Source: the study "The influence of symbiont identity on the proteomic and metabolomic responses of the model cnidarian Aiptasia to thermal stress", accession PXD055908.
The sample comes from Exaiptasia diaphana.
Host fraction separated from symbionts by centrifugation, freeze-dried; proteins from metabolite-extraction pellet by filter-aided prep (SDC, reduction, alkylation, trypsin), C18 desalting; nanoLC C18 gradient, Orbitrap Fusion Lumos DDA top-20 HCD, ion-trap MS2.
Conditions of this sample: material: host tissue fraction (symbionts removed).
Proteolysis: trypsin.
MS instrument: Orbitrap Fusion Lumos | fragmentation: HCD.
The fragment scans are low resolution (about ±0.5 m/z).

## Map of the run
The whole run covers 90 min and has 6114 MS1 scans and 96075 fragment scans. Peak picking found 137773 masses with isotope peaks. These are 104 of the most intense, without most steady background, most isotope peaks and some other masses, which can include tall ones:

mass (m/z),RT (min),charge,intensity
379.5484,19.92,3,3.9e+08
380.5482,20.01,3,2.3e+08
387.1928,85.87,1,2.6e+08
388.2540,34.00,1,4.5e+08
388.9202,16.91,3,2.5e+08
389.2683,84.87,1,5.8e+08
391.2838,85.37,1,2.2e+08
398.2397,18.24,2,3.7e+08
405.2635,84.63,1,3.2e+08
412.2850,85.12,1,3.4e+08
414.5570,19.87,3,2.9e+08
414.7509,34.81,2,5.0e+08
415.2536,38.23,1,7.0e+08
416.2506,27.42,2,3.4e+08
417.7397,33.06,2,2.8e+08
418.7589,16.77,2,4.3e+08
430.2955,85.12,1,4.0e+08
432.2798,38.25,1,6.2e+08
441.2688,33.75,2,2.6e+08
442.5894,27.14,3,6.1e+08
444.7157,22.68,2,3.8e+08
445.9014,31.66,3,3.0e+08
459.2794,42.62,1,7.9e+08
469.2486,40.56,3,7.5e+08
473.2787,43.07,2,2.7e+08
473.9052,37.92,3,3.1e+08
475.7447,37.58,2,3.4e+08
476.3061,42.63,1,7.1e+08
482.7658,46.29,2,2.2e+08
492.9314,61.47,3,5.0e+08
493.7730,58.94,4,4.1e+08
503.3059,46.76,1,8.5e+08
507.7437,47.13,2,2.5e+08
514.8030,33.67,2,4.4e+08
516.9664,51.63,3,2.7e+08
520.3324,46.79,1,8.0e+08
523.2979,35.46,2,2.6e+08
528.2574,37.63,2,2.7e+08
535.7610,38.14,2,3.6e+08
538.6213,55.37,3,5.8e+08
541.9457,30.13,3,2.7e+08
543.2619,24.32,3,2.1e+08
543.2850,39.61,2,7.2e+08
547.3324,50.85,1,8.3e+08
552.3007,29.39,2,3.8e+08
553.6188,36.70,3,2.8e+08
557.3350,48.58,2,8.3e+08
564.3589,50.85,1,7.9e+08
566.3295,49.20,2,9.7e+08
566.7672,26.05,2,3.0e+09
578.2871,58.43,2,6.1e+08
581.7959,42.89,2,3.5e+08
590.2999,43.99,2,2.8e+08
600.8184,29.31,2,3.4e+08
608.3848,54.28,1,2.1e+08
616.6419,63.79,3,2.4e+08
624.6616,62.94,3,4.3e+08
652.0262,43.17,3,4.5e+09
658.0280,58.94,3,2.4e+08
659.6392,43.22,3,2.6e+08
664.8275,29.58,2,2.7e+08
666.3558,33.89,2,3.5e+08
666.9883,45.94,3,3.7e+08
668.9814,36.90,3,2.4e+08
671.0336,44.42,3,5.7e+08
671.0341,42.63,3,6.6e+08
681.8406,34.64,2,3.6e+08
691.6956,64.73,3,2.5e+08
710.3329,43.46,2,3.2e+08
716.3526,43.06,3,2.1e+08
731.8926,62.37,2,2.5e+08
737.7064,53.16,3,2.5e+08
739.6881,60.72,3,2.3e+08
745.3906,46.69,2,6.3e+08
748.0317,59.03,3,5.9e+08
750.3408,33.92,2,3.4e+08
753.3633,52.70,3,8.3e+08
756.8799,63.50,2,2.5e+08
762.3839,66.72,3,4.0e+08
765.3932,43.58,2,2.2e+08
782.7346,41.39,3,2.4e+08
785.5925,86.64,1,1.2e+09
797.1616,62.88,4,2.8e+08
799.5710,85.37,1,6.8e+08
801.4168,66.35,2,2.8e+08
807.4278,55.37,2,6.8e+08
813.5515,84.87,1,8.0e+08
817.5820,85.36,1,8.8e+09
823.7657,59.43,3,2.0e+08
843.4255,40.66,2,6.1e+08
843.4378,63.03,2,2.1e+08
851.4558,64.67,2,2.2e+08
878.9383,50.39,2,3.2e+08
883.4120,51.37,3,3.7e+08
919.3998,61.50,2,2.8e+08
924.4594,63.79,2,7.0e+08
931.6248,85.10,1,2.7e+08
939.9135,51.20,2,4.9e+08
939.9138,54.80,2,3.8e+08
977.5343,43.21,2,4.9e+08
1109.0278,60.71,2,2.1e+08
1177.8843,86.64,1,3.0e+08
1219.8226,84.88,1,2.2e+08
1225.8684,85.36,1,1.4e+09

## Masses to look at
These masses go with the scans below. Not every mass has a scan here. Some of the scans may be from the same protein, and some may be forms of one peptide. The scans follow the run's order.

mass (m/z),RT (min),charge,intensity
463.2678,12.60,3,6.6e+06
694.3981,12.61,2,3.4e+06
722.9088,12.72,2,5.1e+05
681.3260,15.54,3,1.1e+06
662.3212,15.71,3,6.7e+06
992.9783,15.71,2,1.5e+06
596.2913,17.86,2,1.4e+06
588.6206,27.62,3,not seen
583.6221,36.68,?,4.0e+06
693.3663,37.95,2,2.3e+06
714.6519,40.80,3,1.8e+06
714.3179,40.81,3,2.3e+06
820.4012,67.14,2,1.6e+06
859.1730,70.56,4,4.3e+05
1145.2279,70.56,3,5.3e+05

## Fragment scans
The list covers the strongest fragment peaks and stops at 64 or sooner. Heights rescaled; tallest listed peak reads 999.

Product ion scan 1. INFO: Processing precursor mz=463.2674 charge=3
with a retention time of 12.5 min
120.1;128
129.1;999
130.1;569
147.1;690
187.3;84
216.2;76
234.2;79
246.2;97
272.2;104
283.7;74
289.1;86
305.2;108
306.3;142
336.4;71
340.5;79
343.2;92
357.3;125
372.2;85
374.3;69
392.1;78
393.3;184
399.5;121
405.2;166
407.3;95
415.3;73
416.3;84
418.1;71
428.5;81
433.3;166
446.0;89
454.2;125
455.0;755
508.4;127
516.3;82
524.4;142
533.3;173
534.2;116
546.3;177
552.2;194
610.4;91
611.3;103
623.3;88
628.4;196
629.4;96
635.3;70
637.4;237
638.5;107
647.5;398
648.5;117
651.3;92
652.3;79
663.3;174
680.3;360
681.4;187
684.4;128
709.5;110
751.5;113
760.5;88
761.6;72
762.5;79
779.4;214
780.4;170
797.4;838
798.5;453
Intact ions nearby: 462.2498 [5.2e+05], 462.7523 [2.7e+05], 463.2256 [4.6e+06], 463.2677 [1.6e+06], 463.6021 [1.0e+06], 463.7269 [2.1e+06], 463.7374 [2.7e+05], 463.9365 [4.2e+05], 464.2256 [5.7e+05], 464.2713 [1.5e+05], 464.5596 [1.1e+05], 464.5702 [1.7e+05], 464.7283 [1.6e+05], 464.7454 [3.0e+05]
Matched peaks:
b2++ or y1-H2O 129.1
y1 147.1
y6 647.5
b6 628.4
y5 546.3
y4 433.3
y6 isotope 648.5
y3 305.2
b6 isotope 629.4
b6-H2O 610.4
y7 760.5
b3 372.2
y8++ or y4-NH3 416.3
y2 234.2
y2-H2O 216.2
y4-H2O 415.3
Best candidate: KKDQGAITLQASK
Assignment confidence: 0.99
Protein: Profilin (A0A913XEW5)

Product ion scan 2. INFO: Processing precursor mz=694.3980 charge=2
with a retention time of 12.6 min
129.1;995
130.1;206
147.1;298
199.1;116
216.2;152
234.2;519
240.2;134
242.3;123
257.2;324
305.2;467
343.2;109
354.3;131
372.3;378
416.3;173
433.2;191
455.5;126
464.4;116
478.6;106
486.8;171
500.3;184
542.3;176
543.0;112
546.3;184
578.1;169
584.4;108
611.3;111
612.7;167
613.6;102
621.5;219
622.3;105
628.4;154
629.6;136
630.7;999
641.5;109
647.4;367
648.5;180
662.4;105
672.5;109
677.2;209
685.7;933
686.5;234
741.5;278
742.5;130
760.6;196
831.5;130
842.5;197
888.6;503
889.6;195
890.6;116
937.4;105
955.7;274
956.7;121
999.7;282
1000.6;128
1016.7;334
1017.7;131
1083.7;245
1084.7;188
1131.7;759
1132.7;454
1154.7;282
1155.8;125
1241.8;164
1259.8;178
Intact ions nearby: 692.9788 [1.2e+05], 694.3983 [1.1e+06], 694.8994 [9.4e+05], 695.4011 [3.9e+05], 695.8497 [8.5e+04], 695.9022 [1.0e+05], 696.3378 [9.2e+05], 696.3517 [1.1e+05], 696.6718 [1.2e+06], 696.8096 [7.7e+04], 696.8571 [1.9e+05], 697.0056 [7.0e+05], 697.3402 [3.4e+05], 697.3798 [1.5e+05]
The same neutral mass as scan 1, in a different charge state and at about the same time. Shared peaks include that scan's b6, y1, y2, y3, y4, y5, y6 and y7.
Matched peaks:
y12++ 630.7
y1-H2O 129.1
parent-H2O++ 685.7
y11 1131.7
y2 234.2
y9 888.6
y3 305.2
y11 isotope 1132.7
b3 372.3
y6 647.4
y10 1016.7
b2 257.2
y1 147.1
b11 1154.7
b7 741.5
b9 955.7
b10 1083.7
b12++ or y12-H2O++ 621.5
b8 842.5
y7 760.6
y9 isotope 889.6
y4 433.2
b10 isotope 1084.7
b4 500.3
y5 546.3
y6 isotope 648.5
y12 1259.8
y4-NH3 or y8++ 416.3
b12 1241.8
b6 628.4
y2-H2O 216.2
b2-NH3 240.2
b3-H2O 354.3
y10 isotope 1017.7
y8 831.5
b11 isotope 1155.8
b9 isotope 956.7
b6-NH3 611.3
Best candidate: KKDQGAITLQASK
Assignment confidence: 0.99
Protein: Profilin (A0A913XEW5)

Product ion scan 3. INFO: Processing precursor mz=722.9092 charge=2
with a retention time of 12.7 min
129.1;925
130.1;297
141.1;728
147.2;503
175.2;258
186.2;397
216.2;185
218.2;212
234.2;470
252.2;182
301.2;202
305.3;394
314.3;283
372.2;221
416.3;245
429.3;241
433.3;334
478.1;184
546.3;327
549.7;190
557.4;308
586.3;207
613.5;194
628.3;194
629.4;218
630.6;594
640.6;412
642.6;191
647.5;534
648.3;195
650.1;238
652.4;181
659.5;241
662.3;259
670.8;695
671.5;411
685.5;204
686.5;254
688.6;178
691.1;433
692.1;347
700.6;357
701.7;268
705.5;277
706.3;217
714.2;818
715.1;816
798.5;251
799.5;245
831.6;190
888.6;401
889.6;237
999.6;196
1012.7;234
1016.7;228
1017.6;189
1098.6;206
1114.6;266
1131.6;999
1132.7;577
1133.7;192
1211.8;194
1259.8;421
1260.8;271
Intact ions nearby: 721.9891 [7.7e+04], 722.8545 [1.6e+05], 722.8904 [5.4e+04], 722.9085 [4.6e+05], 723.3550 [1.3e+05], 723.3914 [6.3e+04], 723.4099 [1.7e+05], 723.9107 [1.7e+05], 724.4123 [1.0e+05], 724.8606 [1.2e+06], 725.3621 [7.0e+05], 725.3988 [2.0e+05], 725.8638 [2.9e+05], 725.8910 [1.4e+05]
Against scan 2, this peptide measures about 57.02 Da heavier. Shared peaks include scan 2's y5, y6, y8, y9, y10, y11, y12 and y12++. Shifted by that mass: that scan's b2 to 314.3, b3 to 429.3, b4 to 557.4, b6 to 685.5, b7 to 798.5.
Matched peaks:
y11 1131.6
y1-H2O 129.1
parent-H2O++ 714.2
y12++ 630.6
y11 isotope 1132.7
y6 647.5
y1 147.2
y2 234.2
y12 1259.8
y9 888.6
b1 186.2
y3 305.3
y4 433.3
y5 546.3
b4 557.4
b2 314.3
y12 isotope 1260.8
y11-NH3 1114.6
b7 798.5
y4-NH3 or y8++ 416.3
b3 429.3
b12++ 650.1
y9 isotope 889.6
b9 1012.7
y10 1016.7
y6-H2O 629.4
a5 586.3
b6 685.5
y10-NH3 999.6
y6 isotope 648.3
b11 1211.8
y8 831.6
y10 isotope 1017.6
y2-H2O 216.2
Best candidate: [Carbamidomethyl]-KKDQGAITLQASK
Assignment confidence: 0.85
Could also be: none of these 0.15
Protein: Profilin (A0A913XEW5)

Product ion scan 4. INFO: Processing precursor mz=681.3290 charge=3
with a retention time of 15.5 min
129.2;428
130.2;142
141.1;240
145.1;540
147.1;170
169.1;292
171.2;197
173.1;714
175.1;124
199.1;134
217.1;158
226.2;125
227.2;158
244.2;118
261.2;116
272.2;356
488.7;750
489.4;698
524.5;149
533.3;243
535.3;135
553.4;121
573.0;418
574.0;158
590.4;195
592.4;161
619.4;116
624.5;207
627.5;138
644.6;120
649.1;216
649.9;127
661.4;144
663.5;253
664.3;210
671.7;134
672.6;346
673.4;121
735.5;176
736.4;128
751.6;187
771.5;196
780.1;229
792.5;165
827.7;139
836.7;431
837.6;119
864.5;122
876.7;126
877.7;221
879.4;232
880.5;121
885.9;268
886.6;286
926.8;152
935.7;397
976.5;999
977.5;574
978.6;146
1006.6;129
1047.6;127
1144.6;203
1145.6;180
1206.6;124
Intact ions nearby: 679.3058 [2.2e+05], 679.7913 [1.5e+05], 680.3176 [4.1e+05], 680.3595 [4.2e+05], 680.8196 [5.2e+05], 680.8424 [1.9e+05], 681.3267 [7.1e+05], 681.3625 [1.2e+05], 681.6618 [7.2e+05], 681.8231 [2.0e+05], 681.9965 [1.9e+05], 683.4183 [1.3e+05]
Matched peaks:
b2 173.1
a2 145.1
y15++ or b8 836.7
y1-H2O 129.2
y17++ 935.7
b3 272.2
y16++ 885.9
y5 533.3
y14++ 780.1
y13++ 751.6
b7 735.5
y1 147.1
y6 661.4
b12++ 627.5
y9 1006.6
y11 1206.6
a3 or y2-NH3 244.2
y2 261.2
Best candidate: TAVVIGH[Carbamidomethyl]TAEGC[Carbamidomethyl]QQGNTNK
Assignment confidence: 0.80
Could also be: none of these 0.20
Protein: Profilin (A0A913XEW5), if the peptide is right

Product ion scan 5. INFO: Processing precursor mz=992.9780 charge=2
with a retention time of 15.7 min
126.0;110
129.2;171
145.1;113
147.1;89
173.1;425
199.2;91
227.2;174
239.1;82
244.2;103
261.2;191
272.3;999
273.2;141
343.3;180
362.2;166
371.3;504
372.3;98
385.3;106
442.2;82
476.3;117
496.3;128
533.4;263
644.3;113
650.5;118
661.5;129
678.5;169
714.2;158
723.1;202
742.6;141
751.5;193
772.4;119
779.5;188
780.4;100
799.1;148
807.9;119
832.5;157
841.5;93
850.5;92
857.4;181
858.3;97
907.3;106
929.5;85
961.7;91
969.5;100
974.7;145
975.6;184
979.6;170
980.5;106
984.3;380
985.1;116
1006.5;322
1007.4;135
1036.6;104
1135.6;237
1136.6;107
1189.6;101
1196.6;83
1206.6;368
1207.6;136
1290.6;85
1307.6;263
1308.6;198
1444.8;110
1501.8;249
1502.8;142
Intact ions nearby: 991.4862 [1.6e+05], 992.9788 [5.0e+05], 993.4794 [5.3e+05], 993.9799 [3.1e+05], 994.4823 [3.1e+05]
Matched peaks:
b3 272.3
b4 371.3
b2 173.1
parent-H2O++ 984.3
y11 1206.6
y9 1006.5
y5 533.4
y12 1307.6
y14 1501.8
y10 1135.6
y13++ 723.1
y12 isotope 1308.6
a8 or y14++ 751.5
y2 261.2
b8 779.5
y16++ 857.4
a4 343.3
y1-H2O 129.2
b10 979.6
b7 678.5
y3 362.2
b9-H2O 832.5
y14 isotope 1502.8
y11 isotope 1207.6
y9 isotope 1007.4
y6 661.5
y7-NH3 772.4
y15++ 807.9
a7 650.5
y4 476.3
a2 145.1
y13 1444.8
y10 isotope 1136.6
y17++ 907.3
b10 isotope 980.5
b11 1036.6
a3 or y2-NH3 244.2
y11-NH3 1189.6
b8 isotope 780.4
b4 isotope 372.3
b9 850.5
y1 147.1
y12-NH3 1290.6
b12 1196.6
Best candidate: TAVVIGHTAEGC[Carbamidomethyl]QQGNTNK
Assignment confidence: 0.99
Protein: Profilin (A0A913XEW5)

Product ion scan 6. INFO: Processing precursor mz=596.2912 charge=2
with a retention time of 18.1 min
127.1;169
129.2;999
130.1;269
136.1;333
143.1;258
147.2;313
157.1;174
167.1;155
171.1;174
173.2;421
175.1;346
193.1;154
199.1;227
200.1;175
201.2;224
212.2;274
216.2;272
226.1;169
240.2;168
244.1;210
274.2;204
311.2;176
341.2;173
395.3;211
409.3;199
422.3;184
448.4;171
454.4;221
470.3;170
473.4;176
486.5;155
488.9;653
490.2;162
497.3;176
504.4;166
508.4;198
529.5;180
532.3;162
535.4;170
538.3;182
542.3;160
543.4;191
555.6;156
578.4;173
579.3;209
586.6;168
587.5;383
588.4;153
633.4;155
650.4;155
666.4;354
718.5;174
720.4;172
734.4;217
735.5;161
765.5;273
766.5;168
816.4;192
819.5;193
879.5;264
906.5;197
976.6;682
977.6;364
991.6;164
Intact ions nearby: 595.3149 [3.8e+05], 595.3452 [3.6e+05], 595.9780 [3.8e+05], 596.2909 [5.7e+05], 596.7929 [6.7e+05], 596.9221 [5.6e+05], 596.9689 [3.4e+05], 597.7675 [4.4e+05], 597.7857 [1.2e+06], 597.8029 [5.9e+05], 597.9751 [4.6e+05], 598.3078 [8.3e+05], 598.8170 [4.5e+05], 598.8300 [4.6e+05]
Matched peaks:
y8 976.6
y8++ 488.9
parent-H2O++ 587.5
y8 isotope 977.6
y5 666.4
y1 175.1
imm. Y 136.1
y6 765.5
b2 216.2
y7 879.5
b2-NH3 199.1
y3 or b4-H2O 409.3
b5-H2O 508.4
y4 538.3
y6 isotope 766.5
Best candidate: TNPNVQEAYR
Assignment confidence: 0.98
Protein: Uncharacterized protein (A0A913WVB6)

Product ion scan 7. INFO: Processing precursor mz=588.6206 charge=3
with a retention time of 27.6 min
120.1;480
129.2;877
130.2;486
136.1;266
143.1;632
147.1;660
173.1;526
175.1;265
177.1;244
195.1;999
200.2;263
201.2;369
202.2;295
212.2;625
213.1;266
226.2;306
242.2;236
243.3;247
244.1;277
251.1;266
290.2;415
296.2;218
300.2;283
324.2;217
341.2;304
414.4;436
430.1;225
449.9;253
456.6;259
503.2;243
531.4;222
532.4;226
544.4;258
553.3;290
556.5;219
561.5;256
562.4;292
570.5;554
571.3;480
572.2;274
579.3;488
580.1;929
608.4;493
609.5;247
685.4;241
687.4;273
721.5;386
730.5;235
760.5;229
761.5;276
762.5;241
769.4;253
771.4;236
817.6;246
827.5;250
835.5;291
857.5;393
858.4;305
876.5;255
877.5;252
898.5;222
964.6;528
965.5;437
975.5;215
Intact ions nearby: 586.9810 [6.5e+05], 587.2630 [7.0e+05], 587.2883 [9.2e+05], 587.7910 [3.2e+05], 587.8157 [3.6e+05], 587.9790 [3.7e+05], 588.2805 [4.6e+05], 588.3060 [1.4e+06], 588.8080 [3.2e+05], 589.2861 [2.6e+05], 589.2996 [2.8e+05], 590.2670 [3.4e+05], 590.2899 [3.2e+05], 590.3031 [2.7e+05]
Matched peaks: no assignments
Best candidate: unassigned

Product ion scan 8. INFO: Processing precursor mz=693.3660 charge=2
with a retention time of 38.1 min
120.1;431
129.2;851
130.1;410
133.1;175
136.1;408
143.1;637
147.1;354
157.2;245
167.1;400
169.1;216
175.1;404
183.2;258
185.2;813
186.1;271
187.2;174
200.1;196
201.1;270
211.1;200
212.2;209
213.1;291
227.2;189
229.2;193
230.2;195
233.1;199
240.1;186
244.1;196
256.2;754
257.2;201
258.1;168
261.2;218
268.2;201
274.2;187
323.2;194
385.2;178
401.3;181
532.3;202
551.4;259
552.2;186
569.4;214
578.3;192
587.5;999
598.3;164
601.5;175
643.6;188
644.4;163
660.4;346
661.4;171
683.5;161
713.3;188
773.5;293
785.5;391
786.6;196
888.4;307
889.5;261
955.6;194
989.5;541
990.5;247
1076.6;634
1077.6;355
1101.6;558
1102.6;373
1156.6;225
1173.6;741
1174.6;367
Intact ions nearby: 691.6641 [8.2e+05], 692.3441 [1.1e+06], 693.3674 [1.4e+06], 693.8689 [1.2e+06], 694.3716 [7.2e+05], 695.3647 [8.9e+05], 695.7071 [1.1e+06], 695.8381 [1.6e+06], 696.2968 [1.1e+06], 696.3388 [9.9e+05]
Matched peaks:
y10++ 587.5
a2 185.2
y2-H2O 256.2
y10 1173.6
y9 1076.6
y8 989.5
y1 175.1
y10 isotope 1174.6
y9 isotope 1077.6
y5 660.4
y7 888.4
y6 773.5
b2 213.1
y8 isotope 990.5
y1-H2O 157.2
y10-NH3 1156.6
y4 532.3
a9 955.6
y2 274.2
y3-H2O 385.2
y5 isotope 661.4
Best candidate: VLPSTDLQEEVR
Assignment confidence: 0.99
Protein: Importin N-terminal domain-containing protein (A0A913YMG8)

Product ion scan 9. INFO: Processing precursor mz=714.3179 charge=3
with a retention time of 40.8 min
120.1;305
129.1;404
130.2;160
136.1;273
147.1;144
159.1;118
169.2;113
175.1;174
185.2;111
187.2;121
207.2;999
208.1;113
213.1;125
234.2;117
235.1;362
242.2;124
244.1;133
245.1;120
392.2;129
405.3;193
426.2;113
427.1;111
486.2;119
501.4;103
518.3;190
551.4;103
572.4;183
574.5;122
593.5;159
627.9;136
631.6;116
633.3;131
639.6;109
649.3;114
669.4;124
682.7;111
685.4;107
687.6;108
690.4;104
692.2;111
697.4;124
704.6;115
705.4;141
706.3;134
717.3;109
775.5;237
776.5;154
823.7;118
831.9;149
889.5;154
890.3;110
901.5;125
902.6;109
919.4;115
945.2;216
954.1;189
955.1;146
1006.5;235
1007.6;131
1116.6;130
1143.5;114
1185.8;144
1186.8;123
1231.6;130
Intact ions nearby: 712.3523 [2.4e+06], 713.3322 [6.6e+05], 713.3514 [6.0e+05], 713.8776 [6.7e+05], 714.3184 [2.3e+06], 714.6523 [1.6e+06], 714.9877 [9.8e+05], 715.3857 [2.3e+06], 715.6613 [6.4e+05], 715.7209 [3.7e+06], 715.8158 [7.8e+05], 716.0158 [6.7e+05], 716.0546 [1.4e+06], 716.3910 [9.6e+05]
Matched peaks:
a2 207.2
y1-H2O 129.1
b2 235.1
imm. F 120.1
imm. Y 136.1
y14++ 775.5
y10 1006.5
y4 405.3
y5 518.3
y17++ 954.1
y11++ 572.4
y16++ 889.5
y15++ 831.9
y1 147.1
y6 633.3
y10 isotope 1007.6
y2 234.2
y9 919.4
y11 1143.5
Best candidate: SFEDLYNEHSTNADLGNSK
Assignment confidence: 0.99
Protein: Uncharacterized protein (A0A913WVB6)

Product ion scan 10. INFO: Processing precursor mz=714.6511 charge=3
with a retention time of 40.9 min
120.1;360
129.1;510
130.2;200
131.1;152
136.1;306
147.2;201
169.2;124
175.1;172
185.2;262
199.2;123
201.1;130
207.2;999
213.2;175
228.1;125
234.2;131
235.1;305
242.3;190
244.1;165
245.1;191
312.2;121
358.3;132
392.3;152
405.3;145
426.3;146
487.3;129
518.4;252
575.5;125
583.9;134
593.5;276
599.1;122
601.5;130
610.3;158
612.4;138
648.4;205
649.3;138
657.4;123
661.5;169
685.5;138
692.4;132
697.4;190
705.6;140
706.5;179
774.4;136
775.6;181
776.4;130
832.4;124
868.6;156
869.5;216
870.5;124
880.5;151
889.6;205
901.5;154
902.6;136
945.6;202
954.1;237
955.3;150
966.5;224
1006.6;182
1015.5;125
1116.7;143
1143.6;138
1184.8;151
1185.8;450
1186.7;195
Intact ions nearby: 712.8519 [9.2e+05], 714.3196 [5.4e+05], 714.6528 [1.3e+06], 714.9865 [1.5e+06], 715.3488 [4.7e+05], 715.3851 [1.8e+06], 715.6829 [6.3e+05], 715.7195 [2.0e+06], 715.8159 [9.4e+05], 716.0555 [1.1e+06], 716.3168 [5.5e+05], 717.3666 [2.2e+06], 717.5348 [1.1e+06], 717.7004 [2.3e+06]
Matched peaks:
a2 207.2
y1-H2O 129.1
imm. F 120.1
imm. Y 136.1
b2 235.1
y5 518.4
y17++ 954.1
y16++ 889.6
y1 147.2
y10 1006.6
y14++ 775.6
y4 405.3
y11 1143.6
y2 234.2
Best candidate: SFEDLYNEHSTNADLGNSK selected as M+1
Assignment confidence: 0.98
Protein: Uncharacterized protein (A0A913WVB6)

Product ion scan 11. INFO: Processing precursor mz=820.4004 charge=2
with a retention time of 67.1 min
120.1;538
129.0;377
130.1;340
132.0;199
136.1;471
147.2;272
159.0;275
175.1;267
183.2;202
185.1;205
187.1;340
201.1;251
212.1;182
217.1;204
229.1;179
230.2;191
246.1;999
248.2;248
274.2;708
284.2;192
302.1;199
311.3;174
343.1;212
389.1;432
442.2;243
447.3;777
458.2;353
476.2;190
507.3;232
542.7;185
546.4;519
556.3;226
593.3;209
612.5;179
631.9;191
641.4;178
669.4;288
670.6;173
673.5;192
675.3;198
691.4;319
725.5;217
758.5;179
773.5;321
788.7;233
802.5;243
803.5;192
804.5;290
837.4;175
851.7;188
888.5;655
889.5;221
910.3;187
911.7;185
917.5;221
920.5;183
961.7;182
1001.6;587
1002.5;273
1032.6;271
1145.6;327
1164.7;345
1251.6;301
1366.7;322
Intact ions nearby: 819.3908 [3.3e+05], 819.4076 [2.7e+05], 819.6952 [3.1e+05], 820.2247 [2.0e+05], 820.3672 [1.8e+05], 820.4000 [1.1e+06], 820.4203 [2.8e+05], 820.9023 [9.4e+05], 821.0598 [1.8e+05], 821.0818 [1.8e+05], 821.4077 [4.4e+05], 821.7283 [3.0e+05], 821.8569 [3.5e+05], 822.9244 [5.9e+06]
Matched peaks:
a2 246.1
b2 274.2
y8 888.5
y9 1001.6
y5 546.4
imm. Y 136.1
b3 389.1
y1-H2O 129.0
b4-H2O 458.2
y10 1164.7
y12 1366.7
y7 773.5
y11 1251.6
imm. W 159.0
y9 isotope 1002.5
y1 147.2
y8 isotope 889.5
y2-NH3 217.1
b4 476.2
y6-H2O 641.4
Best candidate: SWDSYIDNLLAQSK
Assignment confidence: 0.99
Protein: Profilin (A0A913XEW5)

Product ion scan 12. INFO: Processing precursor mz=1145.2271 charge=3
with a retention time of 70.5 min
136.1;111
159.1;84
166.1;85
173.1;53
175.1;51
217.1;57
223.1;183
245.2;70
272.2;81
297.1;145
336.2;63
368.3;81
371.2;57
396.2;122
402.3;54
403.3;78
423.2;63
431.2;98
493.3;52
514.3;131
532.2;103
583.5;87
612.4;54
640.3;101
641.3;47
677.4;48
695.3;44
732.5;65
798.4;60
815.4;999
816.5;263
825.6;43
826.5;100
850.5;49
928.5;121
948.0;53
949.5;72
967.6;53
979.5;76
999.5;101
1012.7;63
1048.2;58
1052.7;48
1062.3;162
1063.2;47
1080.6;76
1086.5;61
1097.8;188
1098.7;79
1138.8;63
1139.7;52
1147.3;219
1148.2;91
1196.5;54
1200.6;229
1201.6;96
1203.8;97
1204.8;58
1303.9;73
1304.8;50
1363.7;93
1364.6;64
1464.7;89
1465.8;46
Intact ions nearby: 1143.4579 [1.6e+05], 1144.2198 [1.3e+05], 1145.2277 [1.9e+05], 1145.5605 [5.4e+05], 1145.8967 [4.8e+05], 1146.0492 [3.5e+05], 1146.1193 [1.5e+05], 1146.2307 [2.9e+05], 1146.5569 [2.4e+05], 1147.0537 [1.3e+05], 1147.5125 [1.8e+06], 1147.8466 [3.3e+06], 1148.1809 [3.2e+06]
Against scan 5, this peptide measures about 1448.72 Da heavier. The peaks in common include that scan's b2, b3, b4, b9, b10 and b12.
Matched peaks:
b23++ 1147.3
b22++ 1097.8
y2 223.1
b21++ 1062.3
imm. Y 136.1
b25+++ 826.5
b24++ 1203.8
y1 166.1
b3 272.2
b10 979.5
b26++ 1303.9
y4 423.2
y3 336.2
b20++ 1012.7
y15++ 798.4
b4 371.2
b12 1196.5
b2 173.1
b9 850.5
Best candidate: TAVVIGHTAEGC[Carbamidomethyl]QQGNTNKGVAVIAEYLESLGM[Oxidation]
Assignment confidence: 0.99
Protein: Profilin (A0A913XEW5)

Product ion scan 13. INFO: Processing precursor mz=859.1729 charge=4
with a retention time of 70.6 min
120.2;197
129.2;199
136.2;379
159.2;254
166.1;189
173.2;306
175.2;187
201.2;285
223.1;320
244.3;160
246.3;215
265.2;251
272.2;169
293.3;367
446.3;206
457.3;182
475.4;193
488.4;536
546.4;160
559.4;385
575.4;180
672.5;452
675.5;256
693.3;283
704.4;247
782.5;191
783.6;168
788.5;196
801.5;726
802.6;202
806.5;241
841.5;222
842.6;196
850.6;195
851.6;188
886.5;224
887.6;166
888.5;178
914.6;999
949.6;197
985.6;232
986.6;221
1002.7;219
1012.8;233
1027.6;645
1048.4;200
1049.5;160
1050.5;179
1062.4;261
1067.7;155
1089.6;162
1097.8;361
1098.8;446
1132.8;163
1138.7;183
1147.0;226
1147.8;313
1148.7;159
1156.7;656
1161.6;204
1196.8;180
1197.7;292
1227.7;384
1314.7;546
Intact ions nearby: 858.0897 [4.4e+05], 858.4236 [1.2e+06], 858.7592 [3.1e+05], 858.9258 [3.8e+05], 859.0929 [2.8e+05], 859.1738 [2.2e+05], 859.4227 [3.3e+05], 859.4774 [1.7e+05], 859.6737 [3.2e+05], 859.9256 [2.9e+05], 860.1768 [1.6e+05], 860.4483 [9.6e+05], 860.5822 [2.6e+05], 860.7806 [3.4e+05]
Same neutral mass as scan 12, at another charge and at about the same time. Recurring here: that scan's b9, b12, b20++, b21++, b22++, b23++, y1 and y2.
Matched peaks:
y23++ 1227.7
imm. Y 136.2
b22++ 1097.8
y2 223.1
b2 173.2
b21++ 1062.4
b20+++ 675.5
b20++ 1012.8
b23++ 1147.0
b9 850.6
y1 166.1
b12 1196.8
b3 272.2
a3 244.3
Best candidate: TAVVIGHTAEGC[Carbamidomethyl]QQGNTNKGVAVIAEYLESLGM[Oxidation]
Assignment confidence: 0.90
Protein: Profilin (A0A913XEW5)

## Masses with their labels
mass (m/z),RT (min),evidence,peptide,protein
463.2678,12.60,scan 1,KKDQGAITLQASK,Profilin (A0A913XEW5)
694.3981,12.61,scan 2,KKDQGAITLQASK,Profilin (A0A913XEW5)
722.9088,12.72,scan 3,[Carbamidomethyl]-KKDQGAITLQASK,Profilin (A0A913XEW5)
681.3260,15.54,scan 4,TAVVIGH[Carbamidomethyl]TAEGC[Carbamidomethyl]QQGNTNK (uncertain),"Profilin (A0A913XEW5), if the peptide is right"
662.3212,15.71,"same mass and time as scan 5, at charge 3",TAVVIGHTAEGC[Carbamidomethyl]QQGNTNK,Profilin (A0A913XEW5)
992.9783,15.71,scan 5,TAVVIGHTAEGC[Carbamidomethyl]QQGNTNK,Profilin (A0A913XEW5)
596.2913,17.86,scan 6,TNPNVQEAYR,Uncharacterized protein (A0A913WVB6)
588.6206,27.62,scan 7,not assigned,-
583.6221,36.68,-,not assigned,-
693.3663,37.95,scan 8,VLPSTDLQEEVR,Importin N-terminal domain-containing protein (A0A913YMG8)
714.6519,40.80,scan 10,SFEDLYNEHSTNADLGNSK selected as M+1,Uncharacterized protein (A0A913WVB6)
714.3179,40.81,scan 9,SFEDLYNEHSTNADLGNSK,Uncharacterized protein (A0A913WVB6)
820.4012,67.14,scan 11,SWDSYIDNLLAQSK,Profilin (A0A913XEW5)
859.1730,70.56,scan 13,TAVVIGHTAEGC[Carbamidomethyl]QQGNTNKGVAVIAEYLESLGM[Oxidation],Profilin (A0A913XEW5)
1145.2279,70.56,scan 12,TAVVIGHTAEGC[Carbamidomethyl]QQGNTNKGVAVIAEYLESLGM[Oxidation],Profilin (A0A913XEW5)

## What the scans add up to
- Scans 1, 2, 3, 5, 11, 12 and 13: 4 peptides of Profilin (A0A913XEW5). These scans cover residues 2-15 and 95-140 of its 140 residues. Scan 4 may belong here too.
- Scans 6, 9 and 10: 2 peptides of Uncharacterized protein (A0A913WVB6). These scans cover residues 248-257 and 316-334 of its 438 residues.